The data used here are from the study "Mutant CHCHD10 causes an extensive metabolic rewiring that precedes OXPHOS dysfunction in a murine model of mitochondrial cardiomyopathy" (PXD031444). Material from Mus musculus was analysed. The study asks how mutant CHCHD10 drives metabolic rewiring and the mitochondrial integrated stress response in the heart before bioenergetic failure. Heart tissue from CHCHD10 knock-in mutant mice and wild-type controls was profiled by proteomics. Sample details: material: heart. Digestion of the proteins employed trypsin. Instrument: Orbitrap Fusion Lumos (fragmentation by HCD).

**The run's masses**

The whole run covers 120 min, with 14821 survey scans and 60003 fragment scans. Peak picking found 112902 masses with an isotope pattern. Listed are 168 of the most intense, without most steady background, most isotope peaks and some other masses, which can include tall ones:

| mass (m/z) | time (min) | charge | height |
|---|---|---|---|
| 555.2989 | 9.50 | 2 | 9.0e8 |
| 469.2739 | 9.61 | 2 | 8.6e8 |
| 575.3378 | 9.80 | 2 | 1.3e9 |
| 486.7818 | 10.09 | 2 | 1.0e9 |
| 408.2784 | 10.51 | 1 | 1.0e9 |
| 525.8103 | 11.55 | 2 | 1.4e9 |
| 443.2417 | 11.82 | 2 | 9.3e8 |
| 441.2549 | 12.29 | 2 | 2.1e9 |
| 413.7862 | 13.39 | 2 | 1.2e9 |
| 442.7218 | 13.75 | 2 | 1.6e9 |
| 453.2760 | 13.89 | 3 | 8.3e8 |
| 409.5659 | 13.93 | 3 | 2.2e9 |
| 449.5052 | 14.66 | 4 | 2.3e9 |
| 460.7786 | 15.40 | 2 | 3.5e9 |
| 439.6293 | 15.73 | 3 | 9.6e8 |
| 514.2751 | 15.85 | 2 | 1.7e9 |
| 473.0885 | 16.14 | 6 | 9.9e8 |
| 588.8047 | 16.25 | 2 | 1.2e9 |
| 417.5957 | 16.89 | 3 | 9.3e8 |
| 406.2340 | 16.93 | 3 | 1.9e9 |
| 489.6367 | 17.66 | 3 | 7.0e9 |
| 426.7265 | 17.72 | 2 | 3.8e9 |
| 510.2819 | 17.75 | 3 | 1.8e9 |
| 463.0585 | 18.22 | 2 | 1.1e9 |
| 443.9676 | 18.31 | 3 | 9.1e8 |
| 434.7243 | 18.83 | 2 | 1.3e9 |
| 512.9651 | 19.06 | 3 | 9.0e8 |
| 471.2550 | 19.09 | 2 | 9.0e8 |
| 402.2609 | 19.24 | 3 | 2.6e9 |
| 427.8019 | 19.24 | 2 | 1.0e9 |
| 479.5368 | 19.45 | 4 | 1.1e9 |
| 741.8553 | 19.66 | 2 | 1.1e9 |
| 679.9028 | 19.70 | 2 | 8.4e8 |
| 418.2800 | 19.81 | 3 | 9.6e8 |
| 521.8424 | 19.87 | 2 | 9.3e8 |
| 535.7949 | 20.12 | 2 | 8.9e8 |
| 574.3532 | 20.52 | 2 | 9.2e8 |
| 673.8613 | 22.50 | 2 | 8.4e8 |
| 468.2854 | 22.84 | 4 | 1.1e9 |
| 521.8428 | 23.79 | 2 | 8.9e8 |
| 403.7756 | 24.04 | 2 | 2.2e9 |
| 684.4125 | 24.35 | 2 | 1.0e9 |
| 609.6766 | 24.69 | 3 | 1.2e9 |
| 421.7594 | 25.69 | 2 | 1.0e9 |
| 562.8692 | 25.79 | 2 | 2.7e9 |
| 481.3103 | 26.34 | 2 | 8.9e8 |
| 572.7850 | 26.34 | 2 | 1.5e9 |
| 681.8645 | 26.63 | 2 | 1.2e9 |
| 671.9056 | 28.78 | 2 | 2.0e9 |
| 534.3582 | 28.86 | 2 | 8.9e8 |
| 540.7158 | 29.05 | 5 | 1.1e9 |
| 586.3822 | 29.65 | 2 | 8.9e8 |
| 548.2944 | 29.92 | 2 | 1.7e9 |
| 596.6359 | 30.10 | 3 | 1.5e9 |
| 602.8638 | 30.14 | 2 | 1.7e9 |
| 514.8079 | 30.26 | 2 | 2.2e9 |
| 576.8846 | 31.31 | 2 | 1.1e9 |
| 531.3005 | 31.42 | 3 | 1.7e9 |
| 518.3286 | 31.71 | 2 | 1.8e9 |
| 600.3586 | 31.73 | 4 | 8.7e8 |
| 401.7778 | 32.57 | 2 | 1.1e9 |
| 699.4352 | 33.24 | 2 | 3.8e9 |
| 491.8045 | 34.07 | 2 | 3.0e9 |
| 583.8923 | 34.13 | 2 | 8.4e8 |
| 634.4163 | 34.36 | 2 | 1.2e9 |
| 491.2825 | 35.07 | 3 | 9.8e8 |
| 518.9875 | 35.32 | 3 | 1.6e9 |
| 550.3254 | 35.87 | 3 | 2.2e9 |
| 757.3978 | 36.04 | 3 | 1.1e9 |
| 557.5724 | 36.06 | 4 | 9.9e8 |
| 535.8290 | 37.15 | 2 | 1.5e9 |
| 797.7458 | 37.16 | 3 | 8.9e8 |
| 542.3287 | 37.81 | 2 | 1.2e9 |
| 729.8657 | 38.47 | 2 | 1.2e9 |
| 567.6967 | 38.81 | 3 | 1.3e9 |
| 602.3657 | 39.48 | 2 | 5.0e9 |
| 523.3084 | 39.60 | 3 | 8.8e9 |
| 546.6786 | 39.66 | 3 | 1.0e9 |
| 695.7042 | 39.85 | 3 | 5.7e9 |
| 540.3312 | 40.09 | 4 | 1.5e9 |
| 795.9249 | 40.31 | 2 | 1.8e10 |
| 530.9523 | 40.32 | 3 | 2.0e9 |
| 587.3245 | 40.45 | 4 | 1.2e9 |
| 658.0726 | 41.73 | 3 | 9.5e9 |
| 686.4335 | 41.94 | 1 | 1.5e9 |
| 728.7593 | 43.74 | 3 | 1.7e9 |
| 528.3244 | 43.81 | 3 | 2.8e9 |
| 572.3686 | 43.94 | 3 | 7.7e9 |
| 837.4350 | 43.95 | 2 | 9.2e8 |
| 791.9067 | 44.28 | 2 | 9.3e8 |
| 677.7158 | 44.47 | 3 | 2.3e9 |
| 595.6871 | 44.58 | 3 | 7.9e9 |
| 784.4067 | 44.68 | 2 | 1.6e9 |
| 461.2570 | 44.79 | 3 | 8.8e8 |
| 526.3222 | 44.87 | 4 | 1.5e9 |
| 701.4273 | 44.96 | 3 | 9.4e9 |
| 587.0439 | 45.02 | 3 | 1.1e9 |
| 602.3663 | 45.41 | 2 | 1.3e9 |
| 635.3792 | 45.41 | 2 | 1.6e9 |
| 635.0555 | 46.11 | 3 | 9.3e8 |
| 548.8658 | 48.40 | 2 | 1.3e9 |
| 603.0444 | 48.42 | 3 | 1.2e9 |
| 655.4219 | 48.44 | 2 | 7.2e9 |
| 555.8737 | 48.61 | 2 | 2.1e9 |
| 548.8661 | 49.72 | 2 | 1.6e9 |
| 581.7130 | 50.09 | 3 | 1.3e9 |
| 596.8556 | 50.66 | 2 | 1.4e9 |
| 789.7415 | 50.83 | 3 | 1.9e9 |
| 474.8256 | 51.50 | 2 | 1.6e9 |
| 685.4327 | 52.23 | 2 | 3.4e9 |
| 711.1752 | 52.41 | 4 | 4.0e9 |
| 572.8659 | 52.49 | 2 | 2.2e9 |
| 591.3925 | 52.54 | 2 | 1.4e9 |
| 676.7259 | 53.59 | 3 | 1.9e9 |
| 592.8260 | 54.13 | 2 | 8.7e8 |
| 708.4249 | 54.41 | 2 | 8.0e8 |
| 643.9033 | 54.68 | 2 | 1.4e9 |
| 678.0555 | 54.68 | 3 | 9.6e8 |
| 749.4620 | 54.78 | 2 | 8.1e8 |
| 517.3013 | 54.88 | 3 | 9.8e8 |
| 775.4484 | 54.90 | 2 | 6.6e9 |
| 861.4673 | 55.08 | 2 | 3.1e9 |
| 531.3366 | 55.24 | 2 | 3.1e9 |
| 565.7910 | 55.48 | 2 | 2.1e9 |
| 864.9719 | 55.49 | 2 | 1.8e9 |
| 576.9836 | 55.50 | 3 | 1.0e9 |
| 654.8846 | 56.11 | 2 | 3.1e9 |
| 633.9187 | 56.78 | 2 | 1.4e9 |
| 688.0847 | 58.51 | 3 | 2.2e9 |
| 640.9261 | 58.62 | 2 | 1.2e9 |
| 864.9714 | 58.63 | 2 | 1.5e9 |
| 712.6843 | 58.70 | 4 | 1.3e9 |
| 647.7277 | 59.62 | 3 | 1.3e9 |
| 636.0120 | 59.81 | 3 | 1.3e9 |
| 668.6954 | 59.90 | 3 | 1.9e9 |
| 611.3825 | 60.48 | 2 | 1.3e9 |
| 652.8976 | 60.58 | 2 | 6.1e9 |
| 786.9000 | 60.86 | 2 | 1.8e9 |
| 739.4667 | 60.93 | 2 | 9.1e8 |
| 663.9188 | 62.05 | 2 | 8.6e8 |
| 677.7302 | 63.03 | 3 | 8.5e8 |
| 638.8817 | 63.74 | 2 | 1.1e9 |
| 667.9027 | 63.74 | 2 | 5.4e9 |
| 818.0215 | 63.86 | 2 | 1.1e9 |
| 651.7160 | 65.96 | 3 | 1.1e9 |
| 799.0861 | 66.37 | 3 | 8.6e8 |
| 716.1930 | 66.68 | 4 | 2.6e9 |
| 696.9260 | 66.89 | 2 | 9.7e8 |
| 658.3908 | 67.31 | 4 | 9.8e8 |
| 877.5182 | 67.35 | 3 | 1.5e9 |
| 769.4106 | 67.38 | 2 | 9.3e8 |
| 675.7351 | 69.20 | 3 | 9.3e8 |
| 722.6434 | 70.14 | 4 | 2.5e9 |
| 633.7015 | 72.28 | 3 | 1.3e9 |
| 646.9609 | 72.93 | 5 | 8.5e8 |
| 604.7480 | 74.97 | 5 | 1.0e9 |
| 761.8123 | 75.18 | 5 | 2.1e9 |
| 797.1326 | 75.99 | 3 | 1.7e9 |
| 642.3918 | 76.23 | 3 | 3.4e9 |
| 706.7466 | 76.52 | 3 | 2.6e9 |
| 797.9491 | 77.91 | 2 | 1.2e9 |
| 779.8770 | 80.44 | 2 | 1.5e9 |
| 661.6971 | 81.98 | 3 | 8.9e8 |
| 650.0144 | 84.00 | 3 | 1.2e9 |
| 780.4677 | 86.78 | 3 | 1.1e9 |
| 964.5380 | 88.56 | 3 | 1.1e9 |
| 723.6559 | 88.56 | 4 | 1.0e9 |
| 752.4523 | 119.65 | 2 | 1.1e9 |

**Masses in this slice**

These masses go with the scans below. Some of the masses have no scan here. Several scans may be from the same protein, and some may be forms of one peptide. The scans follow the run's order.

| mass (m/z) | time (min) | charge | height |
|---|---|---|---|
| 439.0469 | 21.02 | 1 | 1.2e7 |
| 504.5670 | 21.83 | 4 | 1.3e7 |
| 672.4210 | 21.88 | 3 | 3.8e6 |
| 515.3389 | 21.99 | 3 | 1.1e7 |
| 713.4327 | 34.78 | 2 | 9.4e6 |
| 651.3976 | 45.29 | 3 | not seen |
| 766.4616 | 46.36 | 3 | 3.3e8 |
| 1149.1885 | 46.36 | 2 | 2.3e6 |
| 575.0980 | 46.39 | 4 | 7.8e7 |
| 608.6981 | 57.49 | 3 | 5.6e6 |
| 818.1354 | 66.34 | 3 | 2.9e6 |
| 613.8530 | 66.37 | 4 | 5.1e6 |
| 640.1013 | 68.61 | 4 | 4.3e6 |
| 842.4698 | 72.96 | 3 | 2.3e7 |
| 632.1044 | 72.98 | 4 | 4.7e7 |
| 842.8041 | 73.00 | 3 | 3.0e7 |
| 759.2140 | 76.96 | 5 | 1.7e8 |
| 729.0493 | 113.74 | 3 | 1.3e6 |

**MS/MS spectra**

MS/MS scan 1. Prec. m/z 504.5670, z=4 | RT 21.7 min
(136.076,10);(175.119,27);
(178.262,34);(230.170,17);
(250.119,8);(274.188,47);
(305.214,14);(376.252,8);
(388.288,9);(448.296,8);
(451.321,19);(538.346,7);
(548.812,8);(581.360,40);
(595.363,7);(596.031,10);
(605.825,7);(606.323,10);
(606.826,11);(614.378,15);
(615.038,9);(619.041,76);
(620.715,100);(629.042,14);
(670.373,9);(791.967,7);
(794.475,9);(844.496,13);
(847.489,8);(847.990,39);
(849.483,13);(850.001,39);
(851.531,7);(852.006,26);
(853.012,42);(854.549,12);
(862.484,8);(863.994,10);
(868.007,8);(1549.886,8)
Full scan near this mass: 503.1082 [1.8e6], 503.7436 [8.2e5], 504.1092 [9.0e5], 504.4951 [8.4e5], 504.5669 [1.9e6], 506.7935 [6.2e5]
Assignments:
y1 +R 175.119
y2 +V 274.188
b3(2+) +[TMTpro]-SK[TMTpro]A 448.296
b7(3+) 538.346
b8(3+) +E 581.360
b9(3+) +V 614.378
intact tag 305.214
Possible identities:
  [TMTpro]-SK[TMTpro]AVGEK[TMTpro]EVR | probable
Source protein: NADH dehydrogenase [ubiquinone] 1 alpha subcomplex subunit 9, mitochondrial (Ndufa9, Q9DC69)

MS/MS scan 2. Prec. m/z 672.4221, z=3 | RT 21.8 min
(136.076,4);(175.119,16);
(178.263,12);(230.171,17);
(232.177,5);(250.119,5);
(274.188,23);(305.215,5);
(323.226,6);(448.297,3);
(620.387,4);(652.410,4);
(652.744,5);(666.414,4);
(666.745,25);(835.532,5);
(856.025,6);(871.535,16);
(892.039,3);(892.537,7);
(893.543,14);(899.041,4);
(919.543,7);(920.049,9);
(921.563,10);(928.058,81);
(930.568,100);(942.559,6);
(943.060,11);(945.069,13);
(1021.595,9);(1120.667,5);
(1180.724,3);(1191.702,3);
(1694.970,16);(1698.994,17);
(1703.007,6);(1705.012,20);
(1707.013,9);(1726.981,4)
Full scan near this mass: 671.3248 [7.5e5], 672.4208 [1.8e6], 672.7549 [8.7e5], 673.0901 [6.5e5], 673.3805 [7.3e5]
The same neutral mass as scan 1, in a different charge state and at about the same time. Shared peaks include scan 1's b3(2+), y1 and y2.
Assignments:
y1 +R 175.119
y2 +V 274.188
y4 +K[TMTpro]E 835.532
y6 +GE 1021.595
y7 +V 1120.667
y8 +A 1191.702
b3(2+) +[TMTpro]-SK[TMTpro]A 448.297
b6 +VGE 1180.724
b8(2+) +K[TMTpro]E 871.535
precursor-18(3+) 666.414
precursor-17(3+) 666.745
intact tag 305.215
Possible identities:
  [TMTpro]-SK[TMTpro]AVGEK[TMTpro]EVR | secure
Source protein: NADH dehydrogenase [ubiquinone] 1 alpha subcomplex subunit 9, mitochondrial (Ndufa9, Q9DC69)

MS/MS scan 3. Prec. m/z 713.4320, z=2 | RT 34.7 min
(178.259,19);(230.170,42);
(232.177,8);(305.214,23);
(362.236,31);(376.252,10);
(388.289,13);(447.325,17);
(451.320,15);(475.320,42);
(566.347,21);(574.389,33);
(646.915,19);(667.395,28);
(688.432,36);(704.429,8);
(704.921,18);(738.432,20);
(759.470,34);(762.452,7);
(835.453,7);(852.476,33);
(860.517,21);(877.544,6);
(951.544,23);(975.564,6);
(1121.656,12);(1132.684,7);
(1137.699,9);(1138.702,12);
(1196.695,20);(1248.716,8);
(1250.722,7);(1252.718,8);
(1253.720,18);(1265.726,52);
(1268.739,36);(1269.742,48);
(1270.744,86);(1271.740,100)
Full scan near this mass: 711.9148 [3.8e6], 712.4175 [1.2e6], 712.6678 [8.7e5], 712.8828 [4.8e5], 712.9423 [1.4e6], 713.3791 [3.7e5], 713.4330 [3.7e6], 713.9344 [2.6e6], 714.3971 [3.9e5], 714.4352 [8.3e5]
Assignments:
y2 +K[TMTpro]D 566.347
y3 +T 667.395
y4 +A 738.432
y5 +N 852.476
y6 +V 951.544
b1 +[TMTpro]-G 362.236
b2 +I 475.320
b3 +V 574.389
b4 +N 688.432
b5 +A 759.470
b6 +T 860.517
b7(2+) +K[TMTpro] 646.915
y5-17 835.453
a2 447.325
precursor-18(2+) 704.429
precursor-17(2+) 704.921
intact tag 305.214
Possible identities:
  [TMTpro]-GIVNATK[TMTpro]D | secure
Source protein: NADH dehydrogenase [ubiquinone] 1 alpha subcomplex subunit 9, mitochondrial (Ndufa9, Q9DC69)

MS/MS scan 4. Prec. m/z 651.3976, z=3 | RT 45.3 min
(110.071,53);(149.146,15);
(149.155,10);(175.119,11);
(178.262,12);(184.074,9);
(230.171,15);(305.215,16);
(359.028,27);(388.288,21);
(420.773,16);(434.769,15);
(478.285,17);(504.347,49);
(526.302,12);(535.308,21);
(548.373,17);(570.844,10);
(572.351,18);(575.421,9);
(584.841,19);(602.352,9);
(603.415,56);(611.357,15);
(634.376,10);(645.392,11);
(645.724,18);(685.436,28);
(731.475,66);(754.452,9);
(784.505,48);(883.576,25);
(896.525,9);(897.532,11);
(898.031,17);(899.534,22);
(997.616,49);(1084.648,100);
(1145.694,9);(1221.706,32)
Assignments:
y1 +R 175.119
y5 572.351
y6 +I 685.436
y7 +V 784.505
y8 +V 883.576
y9 +N 997.616
y10 +S 1084.648
y11 +H 1221.706
y11(2+) 611.357
b2 +K[TMTpro]A 504.347
b3 +V 603.415
b4 +Q 731.475
b5(2+) +H 434.769
b6(2+) +S 478.285
b7(2+) +N 535.308
b8(2+) +V 584.841
b9(2+) +V 634.376
y11-18(2+) 602.352
b7-18(2+) 526.302
a3 575.421
precursor-18(3+) 645.392
precursor-17(3+) 645.724
imm(H) 110.071
intact tag 305.215
Possible identities:
  K[TMTpro]AVQHSNVVINLIGR | probable
  [TMTpro]-KAVQHSNVVINLIGR | outside chance
Source protein: NADH dehydrogenase [ubiquinone] 1 alpha subcomplex subunit 9, mitochondrial (Ndufa9, Q9DC69)

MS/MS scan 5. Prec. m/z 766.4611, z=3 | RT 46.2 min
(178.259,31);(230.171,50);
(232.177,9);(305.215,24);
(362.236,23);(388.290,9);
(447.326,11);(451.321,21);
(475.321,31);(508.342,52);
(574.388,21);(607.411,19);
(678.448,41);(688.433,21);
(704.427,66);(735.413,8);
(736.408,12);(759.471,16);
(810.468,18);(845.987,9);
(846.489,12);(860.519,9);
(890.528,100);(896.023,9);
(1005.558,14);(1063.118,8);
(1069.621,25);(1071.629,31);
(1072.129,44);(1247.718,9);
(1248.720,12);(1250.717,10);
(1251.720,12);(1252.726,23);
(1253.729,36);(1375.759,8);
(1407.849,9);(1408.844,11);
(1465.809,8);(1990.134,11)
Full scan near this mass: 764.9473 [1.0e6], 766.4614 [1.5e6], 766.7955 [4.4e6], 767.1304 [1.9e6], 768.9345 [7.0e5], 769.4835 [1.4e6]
Compared with scan 3, this peptide measures about 871.51 Da heavier. The peaks in common include that scan's b1, b2, b3, b4, b5 and b6.
Assignments:
y1 +K[TMTpro] 451.321
y2 +G 508.342
y3 +V 607.411
y4 +A 678.448
y6 +PD 890.528
y7 +D 1005.558
b1 +[TMTpro]-G 362.236
b2 +I 475.321
b3 +V 574.388
b4 +N 688.433
b5 +A 759.471
b6 +T 860.519
b8 +K[TMTpro]D 1407.849
b8(2+) 704.427
b10(2+) +PD 810.468
b11(2+) +A 845.987
a2 447.326
intact tag 305.215
b11(2+) 13C 846.489
b8 13C 1408.844
Possible identities:
  [TMTpro]-GIVNATK[TMTpro]DPDAVGK[TMTpro] | secure
Source protein: NADH dehydrogenase [ubiquinone] 1 alpha subcomplex subunit 9, mitochondrial (Ndufa9, Q9DC69)

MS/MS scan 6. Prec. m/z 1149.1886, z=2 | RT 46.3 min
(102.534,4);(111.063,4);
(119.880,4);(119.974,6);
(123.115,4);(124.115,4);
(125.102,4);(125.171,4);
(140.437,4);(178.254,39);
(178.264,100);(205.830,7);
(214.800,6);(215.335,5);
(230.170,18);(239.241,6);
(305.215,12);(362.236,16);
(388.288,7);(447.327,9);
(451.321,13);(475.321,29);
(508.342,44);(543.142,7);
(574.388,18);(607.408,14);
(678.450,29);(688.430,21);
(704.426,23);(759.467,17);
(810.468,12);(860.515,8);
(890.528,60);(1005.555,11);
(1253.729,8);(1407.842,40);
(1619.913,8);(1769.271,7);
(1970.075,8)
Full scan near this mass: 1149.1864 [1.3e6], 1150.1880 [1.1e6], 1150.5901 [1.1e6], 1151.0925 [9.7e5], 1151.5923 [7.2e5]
The same neutral mass as scan 5, at another charge and at about the same time. Recurring here: scan 5's b8(2+), b10(2+), y1, y2, y3, y4, y6 and y7.
Assignments:
y1 +K[TMTpro] 451.321
y2 +G 508.342
y3 +V 607.408
y4 +A 678.450
y6 +PD 890.528
y7 +D 1005.555
b1 +[TMTpro]-G 362.236
b2 +I 475.321
b3 +V 574.388
b4 +N 688.430
b5 +A 759.467
b6 +T 860.515
b8 +K[TMTpro]D 1407.842
b8(2+) 704.426
b10 +PD 1619.913
b10(2+) 810.468
a2 447.327
intact tag 305.215
Possible identities:
  [TMTpro]-GIVNATK[TMTpro]DPDAVGK[TMTpro] | secure
Source protein: NADH dehydrogenase [ubiquinone] 1 alpha subcomplex subunit 9, mitochondrial (Ndufa9, Q9DC69)

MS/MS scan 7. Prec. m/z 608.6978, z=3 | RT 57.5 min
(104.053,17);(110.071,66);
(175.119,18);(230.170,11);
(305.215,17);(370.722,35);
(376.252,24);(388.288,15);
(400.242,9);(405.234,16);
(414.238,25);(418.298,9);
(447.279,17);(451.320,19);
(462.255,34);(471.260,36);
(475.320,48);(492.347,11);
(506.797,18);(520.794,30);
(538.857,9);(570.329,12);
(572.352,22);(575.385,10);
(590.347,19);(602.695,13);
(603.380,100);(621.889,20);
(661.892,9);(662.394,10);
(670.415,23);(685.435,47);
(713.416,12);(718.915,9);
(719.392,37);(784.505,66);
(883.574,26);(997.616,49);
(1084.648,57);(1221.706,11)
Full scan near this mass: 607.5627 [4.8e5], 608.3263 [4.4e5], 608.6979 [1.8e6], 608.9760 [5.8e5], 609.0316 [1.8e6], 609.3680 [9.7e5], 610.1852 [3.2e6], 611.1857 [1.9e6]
Relative to scan 4, the neutral mass is about 128.10 Da lighter. The peaks in common include that scan's y1, y5, y6, y7, y8, y9, y10 and y11. Moved by the same mass, divided by the ion's charge: scan 4's b2 to 376.252 (b1 here), b3 to 475.320 (b2 here), b4 to 603.380 (b3 here), b5(2+) to 370.722 (b4(2+) here), b6(2+) to 414.238 (b5(2+) here).
Assignments:
y1 +R 175.119
y5 572.352
y6 +I 685.435
y7 +V 784.505
y8 +V 883.574
y9 +N 997.616
y10 +S 1084.648
y11 +H 1221.706
b1 +[TMTpro]-A 376.252
b2 +V 475.320
b3 +Q 603.380
b4(2+) +H 370.722
b5(2+) +S 414.238
b6(2+) +N 471.260
b7(2+) +V 520.794
b8(2+) +V 570.329
b5-18(2+) 405.234
b6-18(2+) 462.255
a3 575.385
precursor-18(3+) 602.695
imm(H) 110.071
intact tag 305.215
Possible identities:
  [TMTpro]-AVQHSNVVINLIGR | secure
Source protein: NADH dehydrogenase [ubiquinone] 1 alpha subcomplex subunit 9, mitochondrial (Ndufa9, Q9DC69)

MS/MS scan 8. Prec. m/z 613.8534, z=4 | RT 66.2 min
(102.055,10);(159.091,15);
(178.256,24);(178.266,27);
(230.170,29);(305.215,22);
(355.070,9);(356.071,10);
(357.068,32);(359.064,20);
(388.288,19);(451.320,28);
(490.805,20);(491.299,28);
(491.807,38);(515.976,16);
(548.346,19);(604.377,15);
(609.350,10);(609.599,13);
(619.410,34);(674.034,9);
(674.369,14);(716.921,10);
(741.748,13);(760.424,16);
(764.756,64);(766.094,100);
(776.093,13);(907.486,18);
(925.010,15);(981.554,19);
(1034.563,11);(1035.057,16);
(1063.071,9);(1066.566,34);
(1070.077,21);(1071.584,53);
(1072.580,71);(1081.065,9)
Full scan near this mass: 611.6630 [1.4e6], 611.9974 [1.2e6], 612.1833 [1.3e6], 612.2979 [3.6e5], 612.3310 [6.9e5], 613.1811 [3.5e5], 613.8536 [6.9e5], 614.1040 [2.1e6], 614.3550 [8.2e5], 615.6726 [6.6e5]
Assignments:
y1 +K[TMTpro] 451.320
y3 +PA 619.410
y7(2+) 716.921
y8(3+) +I 515.976
y11(2+) +SSE 925.010
y12(2+) +L 981.554
b1 +[TMTpro]-W 491.299
b2 +L 604.377
b5 +SSE 907.486
b4-18 760.424
precursor-18(4+) 609.350
precursor-17(4+) 609.599
imm(E) 102.055
imm(W) 159.091
intact tag 305.215
Possible identities:
  [TMTpro]-WLSSEIEETK[TMTpro]PAK[TMTpro] with a sodium ion in place of a proton (+21.982 Da); the site is not settled | probable
Source protein: NADH dehydrogenase [ubiquinone] 1 alpha subcomplex subunit 9, mitochondrial (Ndufa9, Q9DC69)

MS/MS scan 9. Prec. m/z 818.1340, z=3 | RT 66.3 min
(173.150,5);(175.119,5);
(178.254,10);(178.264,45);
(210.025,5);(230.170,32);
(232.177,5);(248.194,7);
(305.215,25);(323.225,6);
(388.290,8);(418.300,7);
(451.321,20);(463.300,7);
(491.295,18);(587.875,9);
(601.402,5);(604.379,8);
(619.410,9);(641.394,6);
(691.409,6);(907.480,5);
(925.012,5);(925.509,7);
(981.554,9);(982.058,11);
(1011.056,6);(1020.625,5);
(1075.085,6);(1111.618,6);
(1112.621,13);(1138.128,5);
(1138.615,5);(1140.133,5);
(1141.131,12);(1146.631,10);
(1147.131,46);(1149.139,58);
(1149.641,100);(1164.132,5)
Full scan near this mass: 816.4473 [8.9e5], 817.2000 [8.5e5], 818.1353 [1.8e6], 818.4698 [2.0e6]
Same neutral mass as scan 8, in a different charge state and at about the same time. Recurring here: scan 8's b1, b2, b5, y1, y3, y11(2+) and y12(2+).
Assignments:
y1 +K[TMTpro] 451.321
y3 +PA 619.410
y11(2+) 925.012
y12(2+) +L 981.554
b1 +[TMTpro]-W 491.295
b2 +L 604.379
b3 +S 691.409
b5 +SE 907.480
y3-18 601.402
a1 463.300
intact tag 305.215
y11(2+) 13C 925.509
y12(2+) 13C 982.058
Possible identities:
  [TMTpro]-WLSSEIEETK[TMTpro]PAK[TMTpro] and a sodium ion in place of a proton (+21.982 Da), position not fixed by the fragments | probable
Source protein: NADH dehydrogenase [ubiquinone] 1 alpha subcomplex subunit 9, mitochondrial (Ndufa9, Q9DC69)

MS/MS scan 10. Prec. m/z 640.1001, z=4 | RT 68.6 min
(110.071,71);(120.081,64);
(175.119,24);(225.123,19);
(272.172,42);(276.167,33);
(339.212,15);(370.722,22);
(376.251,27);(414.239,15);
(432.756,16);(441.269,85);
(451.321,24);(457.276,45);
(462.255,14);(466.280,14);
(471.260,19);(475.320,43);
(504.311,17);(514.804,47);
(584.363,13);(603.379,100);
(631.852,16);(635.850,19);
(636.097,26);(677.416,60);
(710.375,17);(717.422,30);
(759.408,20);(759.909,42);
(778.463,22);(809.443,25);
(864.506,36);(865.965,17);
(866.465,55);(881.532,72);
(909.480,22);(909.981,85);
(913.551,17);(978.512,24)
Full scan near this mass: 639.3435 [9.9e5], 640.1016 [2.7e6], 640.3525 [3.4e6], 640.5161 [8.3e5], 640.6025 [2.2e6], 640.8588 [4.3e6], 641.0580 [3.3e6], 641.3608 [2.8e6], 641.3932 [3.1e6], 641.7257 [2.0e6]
Relative to scan 7, the neutral mass is about 733.30 Da heavier. Shared peaks include scan 7's b1, b2, b3, b4(2+), b5(2+), b6(2+) and y1.
Assignments:
y1 +R 175.119
y2 +T 276.167
y12(2+) 759.408
y14(2+) +NV 865.965
y15(2+) +S 909.480
b1 +[TMTpro]-A 376.251
b2 +V 475.320
b3 +Q 603.379
b4(2+) +H 370.722
b5(2+) +S 414.239
b6(2+) +N 471.260
b6-18(2+) 462.255
precursor-17(4+) 635.850
imm(H) 110.071
precursor-17(4+) 13C 636.097
Possible identities:
  [TMTpro]-AVQHSNVVINLIGREW[Dioxidation]ETR | favoured
Source protein: NADH dehydrogenase [ubiquinone] 1 alpha subcomplex subunit 9, mitochondrial (Ndufa9, Q9DC69), if the peptide is right

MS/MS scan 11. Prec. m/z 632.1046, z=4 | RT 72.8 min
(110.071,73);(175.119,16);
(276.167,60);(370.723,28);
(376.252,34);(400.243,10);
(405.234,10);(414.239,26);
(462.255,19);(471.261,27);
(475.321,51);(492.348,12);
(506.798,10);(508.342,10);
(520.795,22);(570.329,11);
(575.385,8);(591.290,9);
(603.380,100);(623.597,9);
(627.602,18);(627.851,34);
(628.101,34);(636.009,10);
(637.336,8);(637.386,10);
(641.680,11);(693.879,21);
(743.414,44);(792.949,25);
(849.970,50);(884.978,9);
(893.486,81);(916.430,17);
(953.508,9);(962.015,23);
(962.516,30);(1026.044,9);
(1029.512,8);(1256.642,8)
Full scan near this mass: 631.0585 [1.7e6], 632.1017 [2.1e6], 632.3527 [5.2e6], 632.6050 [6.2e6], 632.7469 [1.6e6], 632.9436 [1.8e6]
Relative to scan 7, this peptide measures about 701.32 Da heavier. Shared peaks include scan 7's b2, b3, b4(2+), b5(2+), b6(2+), b7(2+), b8(2+) and y1.
Assignments:
y1 +R 175.119
y2 +T 276.167
y4 +WE 591.290
y10(2+) 637.336
y11(2+) +I 693.879
y12(2+) +V 743.414
y13(2+) +V 792.949
y14(2+) +N 849.970
y15(2+) +S 893.486
y16(2+) +H 962.015
y16(3+) 641.680
y17(2+) +Q 1026.044
b1 +[TMTpro]-A 376.252
b2 +V 475.321
b3 +Q 603.380
b4(2+) +H 370.723
b5(2+) +S 414.239
b6(2+) +N 471.261
b7(2+) +V 520.795
b8(2+) +V 570.329
y7-17 916.430
y8-17 1029.512
y10-17 1256.642
y15-17(2+) 884.978
y16-17(2+) 953.508
b5-18(2+) 405.234
b6-18(2+) 462.255
a3 575.385
precursor-18(4+) 627.602
precursor-17(4+) 627.851
imm(H) 110.071
precursor-17(4+) 13C 628.101
y16(2+) 13C 962.516
Possible identities:
  [TMTpro]-AVQHSNVVINLIGREWETR | secure
Source protein: NADH dehydrogenase [ubiquinone] 1 alpha subcomplex subunit 9, mitochondrial (Ndufa9, Q9DC69)

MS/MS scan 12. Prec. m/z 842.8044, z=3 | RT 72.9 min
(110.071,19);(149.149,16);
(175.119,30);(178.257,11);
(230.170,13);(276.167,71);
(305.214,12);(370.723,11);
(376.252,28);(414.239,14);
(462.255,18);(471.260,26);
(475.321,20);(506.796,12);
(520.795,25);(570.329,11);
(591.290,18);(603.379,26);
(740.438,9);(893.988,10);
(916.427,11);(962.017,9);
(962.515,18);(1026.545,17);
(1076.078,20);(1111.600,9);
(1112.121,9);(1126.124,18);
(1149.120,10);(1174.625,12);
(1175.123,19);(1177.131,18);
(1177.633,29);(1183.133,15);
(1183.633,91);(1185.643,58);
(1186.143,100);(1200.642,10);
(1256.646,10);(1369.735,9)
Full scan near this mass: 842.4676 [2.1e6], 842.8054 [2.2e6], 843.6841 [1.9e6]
Assignments:
y1 +R 175.119
y2 +T 276.167
y4 +WE 591.290
y16(2+) 962.017
b1 +[TMTpro]-A 376.252
b2 +V 475.321
b3 +Q 603.379
b4 +H 740.438
b4(2+) 370.723
b5(2+) +S 414.239
b6(2+) +N 471.260
b7(2+) +V 520.795
b8(2+) +V 570.329
y7-17 916.427
y10-17 1256.646
y11-17 1369.735
b6-18(2+) 462.255
imm(H) 110.071
intact tag 305.214
y16(2+) 13C 962.515
Possible identities:
  [TMTpro]-AVQHSNVVINLIGREWETR selected as M+1 | secure
Source protein: NADH dehydrogenase [ubiquinone] 1 alpha subcomplex subunit 9, mitochondrial (Ndufa9, Q9DC69)

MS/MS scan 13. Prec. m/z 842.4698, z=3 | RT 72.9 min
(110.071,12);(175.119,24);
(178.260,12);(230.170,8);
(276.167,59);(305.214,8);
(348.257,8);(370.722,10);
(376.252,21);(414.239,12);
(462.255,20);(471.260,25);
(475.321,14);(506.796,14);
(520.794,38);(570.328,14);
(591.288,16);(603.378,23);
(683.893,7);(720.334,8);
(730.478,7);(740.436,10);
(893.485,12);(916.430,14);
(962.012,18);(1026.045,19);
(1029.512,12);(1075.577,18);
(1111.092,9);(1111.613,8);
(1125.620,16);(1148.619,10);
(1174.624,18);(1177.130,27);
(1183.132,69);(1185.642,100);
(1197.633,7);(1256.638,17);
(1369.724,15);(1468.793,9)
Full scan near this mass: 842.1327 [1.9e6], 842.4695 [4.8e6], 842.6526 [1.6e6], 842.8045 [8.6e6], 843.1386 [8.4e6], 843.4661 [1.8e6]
Same neutral mass as scan 11, in a different charge state and at about the same time. Recurring here: scan 11's b7(2+), b8(2+), y1, y2, y4, y15(2+), y16(2+) and y17(2+).
Assignments:
y1 +R 175.119
y2 +T 276.167
y4 +WE 591.288
y5 +E 720.334
y15(2+) 893.485
y16(2+) +H 962.012
y17(2+) +Q 1026.045
y18(2+) +V 1075.577
b1 +[TMTpro]-A 376.252
b2 +V 475.321
b3 +Q 603.378
b4 +H 740.436
b4(2+) 370.722
b5(2+) +S 414.239
b6(2+) +N 471.260
b7(2+) +V 520.794
b8(2+) +V 570.328
b10(2+) +IN 683.893
b17(2+) 1125.620
y7-17 916.430
y8-17 1029.512
y10-17 1256.638
y11-17 1369.724
y12-17 1468.793
b6-18(2+) 462.255
a1 348.257
imm(H) 110.071
intact tag 305.214
Possible identities:
  [TMTpro]-AVQHSNVVINLIGREWETR | secure
Source protein: NADH dehydrogenase [ubiquinone] 1 alpha subcomplex subunit 9, mitochondrial (Ndufa9, Q9DC69)

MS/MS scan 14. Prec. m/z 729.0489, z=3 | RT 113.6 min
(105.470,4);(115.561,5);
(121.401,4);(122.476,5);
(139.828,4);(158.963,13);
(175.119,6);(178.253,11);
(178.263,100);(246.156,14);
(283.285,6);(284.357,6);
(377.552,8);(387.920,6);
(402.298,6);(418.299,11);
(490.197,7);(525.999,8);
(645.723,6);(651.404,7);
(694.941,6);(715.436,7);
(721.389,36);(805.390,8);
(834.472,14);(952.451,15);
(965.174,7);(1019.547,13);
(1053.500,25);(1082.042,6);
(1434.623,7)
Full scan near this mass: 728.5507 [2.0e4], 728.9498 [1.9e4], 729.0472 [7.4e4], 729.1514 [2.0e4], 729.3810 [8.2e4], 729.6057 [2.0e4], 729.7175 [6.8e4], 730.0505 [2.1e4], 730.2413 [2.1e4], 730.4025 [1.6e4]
Assignments:
y1 +R 175.119
y2 +A 246.156
y6 805.390
y7 +F 952.451
y8 +T 1053.500
b1 +[TMTpro]-L 418.299
b4 +MGD 721.389
b5 +L 834.472
b7 +GQ 1019.547
Possible identities:
  [TMTpro]-LMGDLGQLTFLEW[Oxidation]DAR | favoured
Source protein: NADH dehydrogenase [ubiquinone] 1 alpha subcomplex subunit 9, mitochondrial (Ndufa9, Q9DC69), if the peptide is right

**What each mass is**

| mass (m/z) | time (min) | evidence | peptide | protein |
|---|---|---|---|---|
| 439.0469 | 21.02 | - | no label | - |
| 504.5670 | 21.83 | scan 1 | [TMTpro]-SK[TMTpro]AVGEK[TMTpro]EVR | Ndufa9 |
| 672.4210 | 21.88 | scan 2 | [TMTpro]-SK[TMTpro]AVGEK[TMTpro]EVR | Ndufa9 |
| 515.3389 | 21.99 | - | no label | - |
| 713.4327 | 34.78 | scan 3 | [TMTpro]-GIVNATK[TMTpro]D | Ndufa9 |
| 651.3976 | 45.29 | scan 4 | K[TMTpro]AVQHSNVVINLIGR (site uncertain) | Ndufa9 |
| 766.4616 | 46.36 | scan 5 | [TMTpro]-GIVNATK[TMTpro]DPDAVGK[TMTpro] | Ndufa9 |
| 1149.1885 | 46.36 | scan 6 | [TMTpro]-GIVNATK[TMTpro]DPDAVGK[TMTpro] | Ndufa9 |
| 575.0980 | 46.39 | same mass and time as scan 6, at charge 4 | [TMTpro]-GIVNATK[TMTpro]DPDAVGK[TMTpro] | Ndufa9 |
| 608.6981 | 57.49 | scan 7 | [TMTpro]-AVQHSNVVINLIGR | Ndufa9 |
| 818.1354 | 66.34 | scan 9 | [TMTpro]-WLSSEIEETK[TMTpro]PAK[TMTpro], carrying a sodium ion in place of a proton (+21.982 Da) at an undetermined site | Ndufa9 |
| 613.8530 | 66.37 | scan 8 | [TMTpro]-WLSSEIEETK[TMTpro]PAK[TMTpro] with a sodium ion in place of a proton (+21.982 Da); the site is not settled | Ndufa9 |
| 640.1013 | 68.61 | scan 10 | [TMTpro]-AVQHSNVVINLIGREW[Dioxidation]ETR (uncertain) | Ndufa9, if the peptide is right |
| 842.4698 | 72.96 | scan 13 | [TMTpro]-AVQHSNVVINLIGREWETR | Ndufa9 |
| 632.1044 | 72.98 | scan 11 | [TMTpro]-AVQHSNVVINLIGREWETR | Ndufa9 |
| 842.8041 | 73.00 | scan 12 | [TMTpro]-AVQHSNVVINLIGREWETR selected as M+1 | Ndufa9 |
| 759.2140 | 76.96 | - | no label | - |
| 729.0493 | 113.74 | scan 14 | [TMTpro]-LMGDLGQLTFLEW[Oxidation]DAR (uncertain) | Ndufa9, if the peptide is right |

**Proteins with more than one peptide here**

- Scans 1, 2, 3, 4, 5, 6, 7, 8, 9, 11, 12 and 13: 7 peptides of NADH dehydrogenase [ubiquinone] 1 alpha subcomplex subunit 9, mitochondrial (Ndufa9, Q9DC69). These scans cover residues 118-137, 183-192, 248-261 and 361-373 of its 377 residues. Scans 10 and 14 may belong here too.